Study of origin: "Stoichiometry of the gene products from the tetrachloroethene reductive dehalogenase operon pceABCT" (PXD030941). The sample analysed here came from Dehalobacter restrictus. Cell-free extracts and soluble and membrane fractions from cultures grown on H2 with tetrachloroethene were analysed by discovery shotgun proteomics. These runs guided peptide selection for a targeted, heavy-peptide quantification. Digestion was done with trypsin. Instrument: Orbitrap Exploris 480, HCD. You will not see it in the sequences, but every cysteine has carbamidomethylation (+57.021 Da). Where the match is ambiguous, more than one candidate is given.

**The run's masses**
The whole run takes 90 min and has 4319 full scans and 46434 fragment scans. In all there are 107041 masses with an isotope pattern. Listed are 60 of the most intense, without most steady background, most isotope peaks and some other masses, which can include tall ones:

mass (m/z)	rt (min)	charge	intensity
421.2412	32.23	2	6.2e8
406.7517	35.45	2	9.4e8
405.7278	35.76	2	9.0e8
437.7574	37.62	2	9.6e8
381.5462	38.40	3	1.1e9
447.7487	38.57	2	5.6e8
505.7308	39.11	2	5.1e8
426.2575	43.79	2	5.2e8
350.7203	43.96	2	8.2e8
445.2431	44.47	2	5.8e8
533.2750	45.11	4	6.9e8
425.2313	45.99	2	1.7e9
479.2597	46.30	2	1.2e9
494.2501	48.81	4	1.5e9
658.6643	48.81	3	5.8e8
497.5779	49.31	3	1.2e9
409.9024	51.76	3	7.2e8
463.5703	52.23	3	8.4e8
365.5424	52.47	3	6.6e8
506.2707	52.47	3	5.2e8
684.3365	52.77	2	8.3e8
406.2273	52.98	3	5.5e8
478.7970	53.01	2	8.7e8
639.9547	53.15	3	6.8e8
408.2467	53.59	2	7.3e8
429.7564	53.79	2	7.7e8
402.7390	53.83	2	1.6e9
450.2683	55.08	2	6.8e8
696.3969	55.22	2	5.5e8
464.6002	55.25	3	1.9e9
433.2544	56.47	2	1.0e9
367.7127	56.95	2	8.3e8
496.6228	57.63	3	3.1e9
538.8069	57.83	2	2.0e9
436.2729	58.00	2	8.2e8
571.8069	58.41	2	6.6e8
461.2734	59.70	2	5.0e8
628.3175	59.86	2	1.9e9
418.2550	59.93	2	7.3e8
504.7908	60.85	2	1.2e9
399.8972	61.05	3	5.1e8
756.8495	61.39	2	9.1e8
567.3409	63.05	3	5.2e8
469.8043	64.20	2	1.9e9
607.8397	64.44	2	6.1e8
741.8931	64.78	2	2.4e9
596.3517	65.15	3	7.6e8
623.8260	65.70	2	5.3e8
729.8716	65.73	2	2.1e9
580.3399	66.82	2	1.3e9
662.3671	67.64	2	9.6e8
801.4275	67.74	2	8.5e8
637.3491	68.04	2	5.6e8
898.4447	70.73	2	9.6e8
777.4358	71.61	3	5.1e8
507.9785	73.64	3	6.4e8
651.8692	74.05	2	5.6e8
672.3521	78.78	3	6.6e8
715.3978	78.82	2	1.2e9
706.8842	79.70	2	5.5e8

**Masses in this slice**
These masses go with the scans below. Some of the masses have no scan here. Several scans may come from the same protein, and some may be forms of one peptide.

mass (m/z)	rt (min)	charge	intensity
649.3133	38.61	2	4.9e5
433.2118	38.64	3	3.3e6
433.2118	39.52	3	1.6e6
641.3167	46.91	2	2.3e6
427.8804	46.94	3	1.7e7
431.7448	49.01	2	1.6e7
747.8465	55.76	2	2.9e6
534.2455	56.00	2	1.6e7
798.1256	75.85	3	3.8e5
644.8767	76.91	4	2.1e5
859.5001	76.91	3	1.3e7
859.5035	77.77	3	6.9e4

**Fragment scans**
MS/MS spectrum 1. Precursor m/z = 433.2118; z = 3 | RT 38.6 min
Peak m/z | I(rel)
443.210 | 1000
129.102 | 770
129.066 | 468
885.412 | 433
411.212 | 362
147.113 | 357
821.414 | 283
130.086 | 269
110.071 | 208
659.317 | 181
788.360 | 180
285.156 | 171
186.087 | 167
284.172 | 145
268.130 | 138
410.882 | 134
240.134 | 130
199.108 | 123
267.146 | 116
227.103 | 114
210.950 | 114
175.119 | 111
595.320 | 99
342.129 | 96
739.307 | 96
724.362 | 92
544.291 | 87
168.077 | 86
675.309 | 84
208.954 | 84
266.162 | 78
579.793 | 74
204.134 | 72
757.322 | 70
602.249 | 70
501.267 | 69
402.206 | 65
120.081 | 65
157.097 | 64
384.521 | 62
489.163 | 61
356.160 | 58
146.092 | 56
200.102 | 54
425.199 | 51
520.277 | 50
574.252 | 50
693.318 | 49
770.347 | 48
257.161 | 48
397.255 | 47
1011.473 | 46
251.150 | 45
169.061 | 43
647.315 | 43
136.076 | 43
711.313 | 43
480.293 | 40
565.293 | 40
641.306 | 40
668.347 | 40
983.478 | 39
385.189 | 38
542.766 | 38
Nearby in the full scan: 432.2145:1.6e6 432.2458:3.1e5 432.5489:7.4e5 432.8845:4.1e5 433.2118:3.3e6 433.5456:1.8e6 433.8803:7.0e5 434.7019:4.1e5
Assignments: 147.113 is y1+, 284.172 is y2+, 397.255 is y3+, 544.291 is y4+, 659.317 is y5+, 788.360 is y6+, 885.412 is y7+, 443.210 is y7++, 129.066 is b2+, 129.102 is y1-H2O+, 130.086 is y1-NH3+, 266.162 is y2-H2O+, 267.146 is y2-NH3+, 480.293 is y4-CH4SO+, 595.320 is y5-CH4SO+, 641.306 is y5-H2O+, 724.362 is y6-CH4SO+, 770.347 is y6-H2O+, 821.414 is y7-CH4SO+, 411.212 is y7-CH4SO++, 157.097 is int GV, 186.087 is int QG, 199.108 is int PE-CO, 200.102 is int AQ, 227.103 is int PE, 251.150 is int LH, 285.156 is int QGV, 342.129 is int PED, 489.163 is int PEDM[Oxidation], 602.249 is int PEDM[Oxidation]L, 739.307 is int PEDM[Oxidation]LH, 110.071 is H immonium
Shortlist: {"GAQGVPEDM[Oxidation]LHK": "secure, 98%"}
From: Class II fructose-1,6-bisphosphate aldolase (fba, A0A857DMQ4)

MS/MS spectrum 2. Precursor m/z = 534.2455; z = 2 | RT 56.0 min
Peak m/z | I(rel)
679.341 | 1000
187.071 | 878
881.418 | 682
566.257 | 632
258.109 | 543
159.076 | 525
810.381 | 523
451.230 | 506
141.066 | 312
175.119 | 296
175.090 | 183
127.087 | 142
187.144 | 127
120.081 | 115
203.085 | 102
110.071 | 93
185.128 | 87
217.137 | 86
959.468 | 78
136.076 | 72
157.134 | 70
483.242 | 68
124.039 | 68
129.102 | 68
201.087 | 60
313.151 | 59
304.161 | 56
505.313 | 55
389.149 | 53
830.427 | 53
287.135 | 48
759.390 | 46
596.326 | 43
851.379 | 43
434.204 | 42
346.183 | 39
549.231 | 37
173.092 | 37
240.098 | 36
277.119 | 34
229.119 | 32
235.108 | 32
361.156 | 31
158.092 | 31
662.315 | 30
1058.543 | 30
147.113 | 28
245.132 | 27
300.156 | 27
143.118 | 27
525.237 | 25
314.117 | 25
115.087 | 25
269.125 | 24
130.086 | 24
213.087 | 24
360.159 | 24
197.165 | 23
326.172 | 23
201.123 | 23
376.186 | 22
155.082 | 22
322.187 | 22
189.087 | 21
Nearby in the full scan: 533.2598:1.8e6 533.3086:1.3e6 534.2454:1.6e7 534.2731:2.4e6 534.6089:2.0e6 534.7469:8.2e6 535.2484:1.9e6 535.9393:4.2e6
Assignments: 175.119 is y1+, 304.161 is y2+, 451.230 is y3+, 566.257 is y4+, 679.341 is y5+, 810.381 is y6+, 881.418 is y7+, 187.071 is b2+, 258.109 is b3+, 389.149 is b4+, 158.092 is y1-NH3+, 287.135 is y2-NH3+, 434.204 is y3-NH3+, 549.231 is y4-NH3+, 662.315 is y5-NH3+, 240.098 is b3-H2O+, 159.076 is a2+, 361.156 is a4+, 525.237 is precursor-H2O++, 173.092 is int EA-CO, 175.090 is int AM-CO, 201.087 is int EA, 201.123 is int LD-CO, 203.085 is int AM, 217.137 is int ML-CO, 229.119 is int LD, 245.132 is int ML, 277.119 is int FE, 360.159 is int MLD, 376.186 is int LDF, 120.081 is F immonium
Shortlist: {"GEAMLDFER": "secure, 99%"}
From: Class II fructose-1,6-bisphosphate aldolase (fba, A0A857DMQ4)
Likely interfering peptide: IAAEGTVEAYIHGGGR, 3+, precursor 534.27. Ions: 185.128 is b2+, 346.183 is y4+, 483.242 is y5+, 596.326 is y6+, 759.390 is y7+, 830.427 is y8+, 959.468 is y9+, 1058.543 is y10+

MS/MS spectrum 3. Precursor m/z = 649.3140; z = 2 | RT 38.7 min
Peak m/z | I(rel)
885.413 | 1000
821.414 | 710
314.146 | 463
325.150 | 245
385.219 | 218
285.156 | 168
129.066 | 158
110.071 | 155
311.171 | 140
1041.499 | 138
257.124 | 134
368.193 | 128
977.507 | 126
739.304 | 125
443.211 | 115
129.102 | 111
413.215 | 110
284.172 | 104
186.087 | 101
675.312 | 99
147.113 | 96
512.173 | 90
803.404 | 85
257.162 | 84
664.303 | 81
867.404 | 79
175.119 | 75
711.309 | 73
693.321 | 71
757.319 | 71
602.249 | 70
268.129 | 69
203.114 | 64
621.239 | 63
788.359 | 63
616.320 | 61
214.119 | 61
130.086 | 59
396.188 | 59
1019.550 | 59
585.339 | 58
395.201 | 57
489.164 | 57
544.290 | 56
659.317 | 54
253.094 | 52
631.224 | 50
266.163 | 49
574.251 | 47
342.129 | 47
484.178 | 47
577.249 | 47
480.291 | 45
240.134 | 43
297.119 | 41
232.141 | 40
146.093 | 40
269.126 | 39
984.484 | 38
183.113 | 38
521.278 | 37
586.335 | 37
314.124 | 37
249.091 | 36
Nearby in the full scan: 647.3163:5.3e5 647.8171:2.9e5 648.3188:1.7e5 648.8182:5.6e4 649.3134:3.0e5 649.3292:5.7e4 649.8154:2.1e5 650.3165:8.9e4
The same neutral mass as scan 1, at another charge and at about the same time. Shared peaks include that scan's b2+, y1+, y2+, y4+, y5+, y6+, y7+ and y7++.
Assignments: 147.113 is y1+, 284.172 is y2+, 544.290 is y4+, 659.317 is y5+, 788.359 is y6+, 885.413 is y7+, 443.211 is y7++, 984.484 is y8+, 1041.499 is y9+, 129.066 is b2+, 257.124 is b3+, 314.146 is b4+, 413.215 is b5+, 129.102 is y1-H2O+, 130.086 is y1-NH3+, 266.163 is y2-H2O+, 480.291 is y4-CH4SO+, 821.414 is y7-CH4SO+, 867.404 is y7-H2O+, 977.507 is y9-CH4SO+, 297.119 is b4-NH3+, 395.201 is b5-H2O+, 396.188 is b5-NH3+, 385.219 is a5+, 186.087 is int QG, 285.156 is int QGV, 342.129 is int PED, 489.164 is int PEDM[Oxidation], 602.249 is int PEDM[Oxidation]L, 739.304 is int PEDM[Oxidation]LH, 110.071 is H immonium
Shortlist: {"GAQGVPEDM[Oxidation]LHK": "secure, 99%"}
From: Class II fructose-1,6-bisphosphate aldolase (fba, A0A857DMQ4)

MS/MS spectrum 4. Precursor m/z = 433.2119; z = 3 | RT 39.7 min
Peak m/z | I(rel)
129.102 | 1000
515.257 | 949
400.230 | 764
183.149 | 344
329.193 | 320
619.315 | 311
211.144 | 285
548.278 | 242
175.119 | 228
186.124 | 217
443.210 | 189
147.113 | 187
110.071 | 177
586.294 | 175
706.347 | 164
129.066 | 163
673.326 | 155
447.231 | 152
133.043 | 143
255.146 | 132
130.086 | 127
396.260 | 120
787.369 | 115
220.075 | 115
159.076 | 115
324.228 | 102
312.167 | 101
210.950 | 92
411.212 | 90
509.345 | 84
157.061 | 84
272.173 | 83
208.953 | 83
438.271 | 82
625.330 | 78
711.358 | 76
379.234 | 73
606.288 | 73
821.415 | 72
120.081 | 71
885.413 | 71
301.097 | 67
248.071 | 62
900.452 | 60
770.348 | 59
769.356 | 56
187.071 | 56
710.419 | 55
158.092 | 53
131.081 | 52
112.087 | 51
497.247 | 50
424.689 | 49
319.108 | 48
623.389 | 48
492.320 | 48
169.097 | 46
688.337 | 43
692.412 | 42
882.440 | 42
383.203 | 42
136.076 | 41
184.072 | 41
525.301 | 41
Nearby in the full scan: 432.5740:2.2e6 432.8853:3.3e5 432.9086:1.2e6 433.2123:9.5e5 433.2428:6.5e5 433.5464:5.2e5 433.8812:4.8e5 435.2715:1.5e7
Same precursor as scan 1. The peaks in common include scan 1's b2+, y1+, y7+ and y7++.
Assignments: 147.113 is y1+, 885.413 is y7+, 443.210 is y7++, 129.066 is b2+, 129.102 is y1-H2O+, 130.086 is y1-NH3+, 770.348 is y6-H2O+, 821.415 is y7-CH4SO+, 411.212 is y7-CH4SO++, 110.071 is H immonium
Shortlist: {"GAQGVPEDM[Oxidation]LHK": "probable, 90%"}
From: Class II fructose-1,6-bisphosphate aldolase (fba, A0A857DMQ4)

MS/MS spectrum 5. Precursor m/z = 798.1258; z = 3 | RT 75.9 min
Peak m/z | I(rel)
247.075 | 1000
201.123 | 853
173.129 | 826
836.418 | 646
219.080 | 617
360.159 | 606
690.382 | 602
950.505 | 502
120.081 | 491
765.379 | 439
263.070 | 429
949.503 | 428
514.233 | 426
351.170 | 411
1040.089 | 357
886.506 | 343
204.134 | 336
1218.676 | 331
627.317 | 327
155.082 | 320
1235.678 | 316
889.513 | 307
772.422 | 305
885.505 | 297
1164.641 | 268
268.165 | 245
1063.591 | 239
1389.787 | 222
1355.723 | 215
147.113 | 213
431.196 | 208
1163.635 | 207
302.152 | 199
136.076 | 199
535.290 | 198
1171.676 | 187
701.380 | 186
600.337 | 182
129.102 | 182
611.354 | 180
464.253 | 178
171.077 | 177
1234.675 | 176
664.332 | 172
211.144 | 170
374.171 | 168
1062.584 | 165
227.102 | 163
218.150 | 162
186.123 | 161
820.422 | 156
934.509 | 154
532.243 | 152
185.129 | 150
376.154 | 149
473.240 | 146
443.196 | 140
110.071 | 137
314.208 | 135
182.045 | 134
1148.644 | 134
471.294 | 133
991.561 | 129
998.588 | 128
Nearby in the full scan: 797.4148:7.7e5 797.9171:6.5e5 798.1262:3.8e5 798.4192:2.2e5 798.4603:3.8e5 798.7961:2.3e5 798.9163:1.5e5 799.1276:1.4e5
Assignments: 147.113 is y1+, 218.150 is y2+, 690.382 is y6+, 1218.676 is y12+, 1355.723 is y13+, 889.513 is y17++, 991.561 is y19++, 1040.089 is y20++, 201.123 is b2+, 314.208 is b3+, 1389.787 is b14+, 129.102 is y1-H2O+, 885.505 is y8-NH3+, 173.129 is a2+, 268.165 is int LPG, 302.152 is int PGF, 374.171 is int PEF, 473.240 is int PEFV, 611.354 is int PGFPLV, 110.071 is H immonium, 120.081 is F immonium
Shortlist: {"SLLPGFPLVLHGASTVLPEFVAK": "probable, 90%"}
From: Class II fructose-1,6-bisphosphate aldolase (fba, A0A857DMQ4)

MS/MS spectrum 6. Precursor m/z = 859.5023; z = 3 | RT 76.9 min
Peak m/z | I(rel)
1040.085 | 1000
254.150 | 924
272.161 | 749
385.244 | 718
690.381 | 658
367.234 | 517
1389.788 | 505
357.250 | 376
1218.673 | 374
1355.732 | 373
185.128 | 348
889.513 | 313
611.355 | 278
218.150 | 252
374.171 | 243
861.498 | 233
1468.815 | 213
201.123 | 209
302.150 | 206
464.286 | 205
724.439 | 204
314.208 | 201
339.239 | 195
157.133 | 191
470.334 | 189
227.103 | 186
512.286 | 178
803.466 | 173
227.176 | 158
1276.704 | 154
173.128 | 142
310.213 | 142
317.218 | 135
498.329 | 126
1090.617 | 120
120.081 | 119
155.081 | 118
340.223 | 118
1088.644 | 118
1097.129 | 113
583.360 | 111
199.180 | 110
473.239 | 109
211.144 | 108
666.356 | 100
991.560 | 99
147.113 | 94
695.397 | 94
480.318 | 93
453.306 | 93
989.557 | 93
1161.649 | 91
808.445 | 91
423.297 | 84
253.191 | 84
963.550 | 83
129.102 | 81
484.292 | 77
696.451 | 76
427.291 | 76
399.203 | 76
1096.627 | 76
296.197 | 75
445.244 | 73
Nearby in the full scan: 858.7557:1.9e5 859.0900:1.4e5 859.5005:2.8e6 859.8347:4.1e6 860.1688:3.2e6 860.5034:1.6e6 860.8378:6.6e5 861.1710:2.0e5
Relative to scan 5, this peptide measures about 184.13 Da heavier. Recurring here: scan 5's y1+, y2+, y6+, y12+, y13+, y17++, y19++ and y20++. Moved by the same mass: scan 5's b2+ to 385.244 (b4+ here), b3+ to 498.329 (b5+ here).
Assignments: 147.113 is y1+, 218.150 is y2+, 317.218 is y3+, 464.286 is y4+, 690.381 is y6+, 803.466 is y7+, 1090.617 is y10+, 1161.649 is y11+, 1218.673 is y12+, 1355.732 is y13+, 1468.815 is y14+, 889.513 is y17++, 991.560 is y19++, 1040.085 is y20++, 1096.627 is y21++, 185.128 is b2+, 272.161 is b3+, 385.244 is b4+, 498.329 is b5+, 129.102 is y1-H2O+, 201.123 is y2-NH3+, 254.150 is b3-H2O+, 367.234 is b4-H2O+, 480.318 is b5-H2O+, 157.133 is a2+, 357.250 is a4+, 470.334 is a5+, 155.081 is int PG, 199.180 is int LL-CO, 211.144 is int LP, 227.103 is int PE, 227.176 is int LL, 296.197 is int SLL-H2O, 302.150 is int PGF, 310.213 is int PLV, 314.208 is int SLL, 374.171 is int PEF, 399.203 is int PGFP, 423.297 is int PLVL, 473.239 is int PEFV, 512.286 is int PGFPL, 611.355 is int PGFPLV, 120.081 is F immonium, 1097.129 is y21++ isotope
Shortlist: {"IASLLPGFPLVLHGASTVLPEFVAK": "secure, 99%"}
From: Class II fructose-1,6-bisphosphate aldolase (fba, A0A857DMQ4)

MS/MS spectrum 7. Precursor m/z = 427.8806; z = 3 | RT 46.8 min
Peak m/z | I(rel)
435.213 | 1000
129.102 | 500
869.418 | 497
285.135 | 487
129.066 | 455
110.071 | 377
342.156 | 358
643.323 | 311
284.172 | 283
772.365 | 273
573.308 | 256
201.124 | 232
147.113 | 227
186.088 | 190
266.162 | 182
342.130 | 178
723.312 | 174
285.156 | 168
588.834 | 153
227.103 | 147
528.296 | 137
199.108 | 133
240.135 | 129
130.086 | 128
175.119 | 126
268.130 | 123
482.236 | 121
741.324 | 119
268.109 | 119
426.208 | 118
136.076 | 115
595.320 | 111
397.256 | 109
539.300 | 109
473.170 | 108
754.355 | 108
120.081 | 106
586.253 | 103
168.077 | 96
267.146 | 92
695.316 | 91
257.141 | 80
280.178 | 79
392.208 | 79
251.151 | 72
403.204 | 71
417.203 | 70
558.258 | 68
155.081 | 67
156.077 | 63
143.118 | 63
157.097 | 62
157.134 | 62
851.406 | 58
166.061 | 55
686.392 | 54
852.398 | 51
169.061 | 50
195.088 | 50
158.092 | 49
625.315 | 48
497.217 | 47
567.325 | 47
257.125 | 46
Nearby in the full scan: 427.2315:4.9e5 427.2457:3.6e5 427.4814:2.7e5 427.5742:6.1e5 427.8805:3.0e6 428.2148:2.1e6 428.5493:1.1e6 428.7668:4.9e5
Relative to scan 3, this peptide measures about 15.99 Da lighter. Recurring here: scan 3's b2+, b3+, y1+ and y2+. Moved by the same mass, divided by the ion's charge: that scan's y4+ to 528.296, y5+ to 643.323, y6+ to 772.365, y7+ to 869.418, y7++ to 435.213.
Assignments: 147.113 is y1+, 284.172 is y2+, 397.256 is y3+, 528.296 is y4+, 643.323 is y5+, 772.365 is y6+, 869.418 is y7+, 435.213 is y7++, 129.066 is b2+, 257.125 is b3+, 129.102 is y1-H2O+, 130.086 is y1-NH3+, 266.162 is y2-H2O+, 267.146 is y2-NH3+, 625.315 is y5-H2O+, 754.355 is y6-H2O+, 851.406 is y7-H2O+, 852.398 is y7-NH3+, 426.208 is y7-H2O++, 157.097 is int GV, 158.092 is int QG-CO, 186.088 is int QG, 199.108 is int PE-CO, 227.103 is int PE, 251.151 is int LH, 285.156 is int QGV, 342.130 is int PED, 473.170 is int PEDM, 497.217 is int DMLH, 586.253 is int PEDML, 723.312 is int PEDMLH, 110.071 is H immonium
Shortlist: {"GAQGVPEDMLHK": "secure, 99%"}
From: Class II fructose-1,6-bisphosphate aldolase (fba, A0A857DMQ4)

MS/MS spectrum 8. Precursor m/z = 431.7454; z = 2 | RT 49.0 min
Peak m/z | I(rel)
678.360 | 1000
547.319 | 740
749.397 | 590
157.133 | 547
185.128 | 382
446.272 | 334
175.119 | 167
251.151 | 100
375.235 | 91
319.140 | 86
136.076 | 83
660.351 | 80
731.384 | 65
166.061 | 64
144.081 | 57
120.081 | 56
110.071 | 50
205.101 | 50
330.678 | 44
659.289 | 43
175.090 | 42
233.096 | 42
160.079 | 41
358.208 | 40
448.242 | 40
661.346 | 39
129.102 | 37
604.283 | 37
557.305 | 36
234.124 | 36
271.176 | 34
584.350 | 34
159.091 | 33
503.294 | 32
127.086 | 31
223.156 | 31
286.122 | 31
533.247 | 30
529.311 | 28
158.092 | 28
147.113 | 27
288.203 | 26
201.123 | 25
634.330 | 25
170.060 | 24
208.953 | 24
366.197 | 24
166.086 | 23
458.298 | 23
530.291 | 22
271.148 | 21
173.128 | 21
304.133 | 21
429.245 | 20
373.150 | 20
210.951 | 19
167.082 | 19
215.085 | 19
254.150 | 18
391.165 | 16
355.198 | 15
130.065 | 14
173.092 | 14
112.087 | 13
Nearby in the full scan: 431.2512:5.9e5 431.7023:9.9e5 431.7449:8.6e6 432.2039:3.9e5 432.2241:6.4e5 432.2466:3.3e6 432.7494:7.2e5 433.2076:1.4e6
Assignments: 175.119 is y1+, 288.203 is y2+, 375.235 is y3+, 446.272 is y4+, 547.319 is y5+, 678.360 is y6+, 749.397 is y7+, 185.128 is b2+, 158.092 is y1-NH3+, 271.176 is y2-NH3+, 358.208 is y3-NH3+, 429.245 is y4-NH3+, 529.311 is y5-H2O+, 530.291 is y5-NH3+, 660.351 is y6-H2O+, 330.678 is y6-H2O++, 731.384 is y7-H2O+, 366.197 is y7-H2O++, 157.133 is a2+, 173.092 is int TA, 173.128 is int SI-CO, 201.123 is int SI, 205.101 is int MT-CO, 215.085 is int MT-H2O, 233.096 is int MT, 286.122 is int AMT-H2O, 304.133 is int AMT, 391.165 is int MTAS, 112.087 is R-NH3 immonium
Shortlist: {"LAMTASIR": "secure, 99%"}
From: Class II fructose-1,6-bisphosphate aldolase (fba, A0A857DMQ4)

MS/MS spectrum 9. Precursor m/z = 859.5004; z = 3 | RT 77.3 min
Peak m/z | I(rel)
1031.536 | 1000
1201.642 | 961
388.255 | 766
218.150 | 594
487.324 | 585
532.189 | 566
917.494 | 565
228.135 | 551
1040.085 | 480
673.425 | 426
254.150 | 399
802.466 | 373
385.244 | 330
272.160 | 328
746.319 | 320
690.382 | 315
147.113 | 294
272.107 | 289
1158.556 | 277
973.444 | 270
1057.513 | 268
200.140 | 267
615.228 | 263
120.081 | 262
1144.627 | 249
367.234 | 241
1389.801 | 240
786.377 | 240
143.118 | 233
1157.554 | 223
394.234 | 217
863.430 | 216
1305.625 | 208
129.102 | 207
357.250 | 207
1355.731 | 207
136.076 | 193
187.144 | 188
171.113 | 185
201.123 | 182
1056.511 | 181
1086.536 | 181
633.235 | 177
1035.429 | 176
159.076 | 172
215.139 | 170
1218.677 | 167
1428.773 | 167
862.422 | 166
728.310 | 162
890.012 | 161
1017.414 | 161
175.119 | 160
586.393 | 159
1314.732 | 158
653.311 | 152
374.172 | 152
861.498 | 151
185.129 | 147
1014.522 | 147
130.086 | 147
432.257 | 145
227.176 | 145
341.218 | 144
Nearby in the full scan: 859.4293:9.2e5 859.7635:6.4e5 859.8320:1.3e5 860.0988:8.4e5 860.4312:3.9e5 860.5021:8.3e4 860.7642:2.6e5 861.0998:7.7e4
Same precursor as scan 6 and at about the same time. Recurring here: that scan's b3+, b4+, y1+, y2+, y6+, y12+, y13+ and y20++.
Assignments: 147.113 is y1+, 218.150 is y2+, 690.382 is y6+, 1218.677 is y12+, 1355.731 is y13+, 1040.085 is y20++, 185.129 is b2+, 272.160 is b3+, 385.244 is b4+, 129.102 is y1-H2O+, 130.086 is y1-NH3+, 200.140 is y2-H2O+, 201.123 is y2-NH3+, 1144.627 is y11-NH3+, 1201.642 is y12-NH3+, 254.150 is b3-H2O+, 367.234 is b4-H2O+, 357.250 is a4+, 374.172 is int PEF, 120.081 is F immonium
Shortlist: {"IASLLPGFPLVLHGASTVLPEFVAK": "probable, 90%"}
From: Class II fructose-1,6-bisphosphate aldolase (fba, A0A857DMQ4)

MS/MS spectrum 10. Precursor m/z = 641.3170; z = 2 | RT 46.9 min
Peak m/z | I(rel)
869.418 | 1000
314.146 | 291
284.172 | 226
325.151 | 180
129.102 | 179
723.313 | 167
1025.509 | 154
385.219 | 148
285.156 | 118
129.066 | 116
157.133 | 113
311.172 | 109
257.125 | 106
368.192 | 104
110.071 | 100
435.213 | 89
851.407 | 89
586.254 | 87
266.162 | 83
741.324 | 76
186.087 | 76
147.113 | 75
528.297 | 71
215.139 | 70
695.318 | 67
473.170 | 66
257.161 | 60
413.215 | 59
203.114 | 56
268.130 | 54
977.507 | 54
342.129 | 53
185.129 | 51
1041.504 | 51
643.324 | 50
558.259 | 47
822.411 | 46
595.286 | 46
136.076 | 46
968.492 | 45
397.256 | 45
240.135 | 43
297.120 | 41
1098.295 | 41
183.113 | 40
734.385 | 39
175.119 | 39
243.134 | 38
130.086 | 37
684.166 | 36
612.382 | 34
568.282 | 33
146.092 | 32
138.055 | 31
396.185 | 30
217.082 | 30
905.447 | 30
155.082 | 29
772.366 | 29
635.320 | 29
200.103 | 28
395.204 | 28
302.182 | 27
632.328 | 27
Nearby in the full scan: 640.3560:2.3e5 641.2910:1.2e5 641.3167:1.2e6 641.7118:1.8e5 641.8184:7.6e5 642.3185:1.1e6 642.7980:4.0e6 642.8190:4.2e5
Same neutral mass as scan 7, in a different charge state and at about the same time. Shared peaks include that scan's y1+, y2+, y3+, y4+, y5+, y6+, y7+ and y7++.
Assignments: 147.113 is y1+, 284.172 is y2+, 397.256 is y3+, 528.297 is y4+, 643.324 is y5+, 772.366 is y6+, 869.418 is y7+, 435.213 is y7++, 968.492 is y8+, 1025.509 is y9+, 129.066 is b2+, 257.125 is b3+, 314.146 is b4+, 413.215 is b5+, 129.102 is y1-H2O+, 130.086 is y1-NH3+, 266.162 is y2-H2O+, 851.407 is y7-H2O+, 568.282 is y10-H2O++, 297.120 is b4-NH3+, 395.204 is b5-H2O+, 396.185 is b5-NH3+, 385.219 is a5+, 186.087 is int QG, 200.103 is int AQ, 285.156 is int QGV, 342.129 is int PED, 473.170 is int PEDM, 586.254 is int PEDML, 723.313 is int PEDMLH, 110.071 is H immonium
Shortlist: {"GAQGVPEDMLHK": "secure, 99%"}
From: Class II fructose-1,6-bisphosphate aldolase (fba, A0A857DMQ4)

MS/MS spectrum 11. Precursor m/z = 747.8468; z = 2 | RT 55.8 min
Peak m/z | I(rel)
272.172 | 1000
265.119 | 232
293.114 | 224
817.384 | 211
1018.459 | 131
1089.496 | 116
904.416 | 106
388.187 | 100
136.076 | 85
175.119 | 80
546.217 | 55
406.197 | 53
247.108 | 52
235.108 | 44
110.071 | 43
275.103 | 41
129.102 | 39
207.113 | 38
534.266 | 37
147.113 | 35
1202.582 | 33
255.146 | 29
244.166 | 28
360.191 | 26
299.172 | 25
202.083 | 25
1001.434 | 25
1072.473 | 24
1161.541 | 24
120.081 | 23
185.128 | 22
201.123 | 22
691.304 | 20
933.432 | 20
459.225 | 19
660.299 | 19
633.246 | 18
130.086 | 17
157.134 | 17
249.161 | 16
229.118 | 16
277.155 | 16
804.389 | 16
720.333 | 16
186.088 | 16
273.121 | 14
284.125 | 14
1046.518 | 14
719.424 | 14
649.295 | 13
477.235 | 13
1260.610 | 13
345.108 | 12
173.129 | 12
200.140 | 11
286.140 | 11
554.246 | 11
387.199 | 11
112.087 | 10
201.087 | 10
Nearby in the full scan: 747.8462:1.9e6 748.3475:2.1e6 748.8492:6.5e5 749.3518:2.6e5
Assignments: 175.119 is y1+, 272.172 is y2+, 387.199 is y3+, 534.266 is y4+, 649.295 is y5+, 720.333 is y6+, 817.384 is y7+, 904.416 is y8+, 1018.459 is y9+, 1089.496 is y10+, 1202.582 is y11+, 293.114 is b2+, 406.197 is b3+, 477.235 is b4+, 255.146 is y2-NH3+, 1001.434 is y9-NH3+, 1072.473 is y10-NH3+, 275.103 is b2-H2O+, 388.187 is b3-H2O+, 459.225 is b4-H2O+, 660.299 is b6-H2O+, 265.119 is a2+, 157.134 is int LA-CO, 185.128 is int LA, 186.088 is int AN, 202.083 is int NS, 249.161 is int YL-CO, 273.121 is int ANS, 277.155 is int YL, 284.125 is int PAD, 299.172 is int LAN, 546.217 is int PADFD, 112.087 is R-NH3 immonium, 120.081 is F immonium, 136.076 is Y immonium
Shortlist: {"EYLANSPADFDPR": "secure, 99%"}
From: Class II fructose-1,6-bisphosphate aldolase (fba, A0A857DMQ4)

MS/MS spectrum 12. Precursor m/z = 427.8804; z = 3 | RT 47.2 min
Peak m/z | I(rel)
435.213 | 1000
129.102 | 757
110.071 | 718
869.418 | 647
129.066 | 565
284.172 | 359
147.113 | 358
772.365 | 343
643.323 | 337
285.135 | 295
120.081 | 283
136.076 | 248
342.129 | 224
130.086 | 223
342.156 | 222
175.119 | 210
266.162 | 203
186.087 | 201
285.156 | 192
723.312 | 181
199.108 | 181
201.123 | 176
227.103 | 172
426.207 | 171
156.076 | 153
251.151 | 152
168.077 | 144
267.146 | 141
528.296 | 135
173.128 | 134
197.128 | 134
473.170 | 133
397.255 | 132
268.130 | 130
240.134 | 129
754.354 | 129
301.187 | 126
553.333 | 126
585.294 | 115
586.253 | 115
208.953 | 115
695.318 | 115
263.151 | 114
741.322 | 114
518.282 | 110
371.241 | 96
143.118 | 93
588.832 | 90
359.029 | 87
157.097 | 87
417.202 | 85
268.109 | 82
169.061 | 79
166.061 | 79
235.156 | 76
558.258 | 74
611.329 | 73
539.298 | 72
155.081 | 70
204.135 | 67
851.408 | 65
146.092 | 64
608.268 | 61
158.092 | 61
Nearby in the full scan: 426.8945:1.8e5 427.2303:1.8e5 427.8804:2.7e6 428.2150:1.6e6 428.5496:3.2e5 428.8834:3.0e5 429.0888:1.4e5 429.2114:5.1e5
Same neutral mass as scan 10, in a different charge state and at about the same time. The peaks in common include that scan's y1+, y2+, y3+, y4+, y5+, y6+, y7+ and y7++.
Assignments: 147.113 is y1+, 284.172 is y2+, 397.255 is y3+, 528.296 is y4+, 643.323 is y5+, 772.365 is y6+, 869.418 is y7+, 435.213 is y7++, 129.066 is b2+, 129.102 is y1-H2O+, 130.086 is y1-NH3+, 266.162 is y2-H2O+, 267.146 is y2-NH3+, 754.354 is y6-H2O+, 851.408 is y7-H2O+, 426.207 is y7-H2O++, 157.097 is int GV, 158.092 is int QG-CO, 186.087 is int QG, 197.128 is int VP, 199.108 is int PE-CO, 227.103 is int PE, 251.151 is int LH, 285.156 is int QGV, 342.129 is int PED, 473.170 is int PEDM, 586.253 is int PEDML, 723.312 is int PEDMLH, 110.071 is H immonium
Shortlist: {"GAQGVPEDMLHK": "secure, 99%"}
From: Class II fructose-1,6-bisphosphate aldolase (fba, A0A857DMQ4)

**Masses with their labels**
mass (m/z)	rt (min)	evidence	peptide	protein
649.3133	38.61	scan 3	GAQGVPEDM[Oxidation]LHK	fba
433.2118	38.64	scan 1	GAQGVPEDM[Oxidation]LHK	fba
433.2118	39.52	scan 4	GAQGVPEDM[Oxidation]LHK	fba
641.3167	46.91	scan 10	GAQGVPEDMLHK	fba
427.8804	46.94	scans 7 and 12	GAQGVPEDMLHK	fba
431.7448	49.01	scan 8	LAMTASIR	fba
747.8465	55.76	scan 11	EYLANSPADFDPR	fba
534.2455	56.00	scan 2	GEAMLDFER	fba
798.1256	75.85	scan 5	SLLPGFPLVLHGASTVLPEFVAK	fba
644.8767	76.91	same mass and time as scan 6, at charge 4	IASLLPGFPLVLHGASTVLPEFVAK	fba
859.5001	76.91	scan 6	IASLLPGFPLVLHGASTVLPEFVAK	fba
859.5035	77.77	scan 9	IASLLPGFPLVLHGASTVLPEFVAK	fba

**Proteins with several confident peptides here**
- Scans 1, 2, 3, 4, 5, 6, 7, 8, 9, 10, 11 and 12: 6 peptides of Class II fructose-1,6-bisphosphate aldolase (fba, A0A857DMQ4). These scans cover residues 186-194, 198-222, 232-243 and 260-280 of its 308 residues.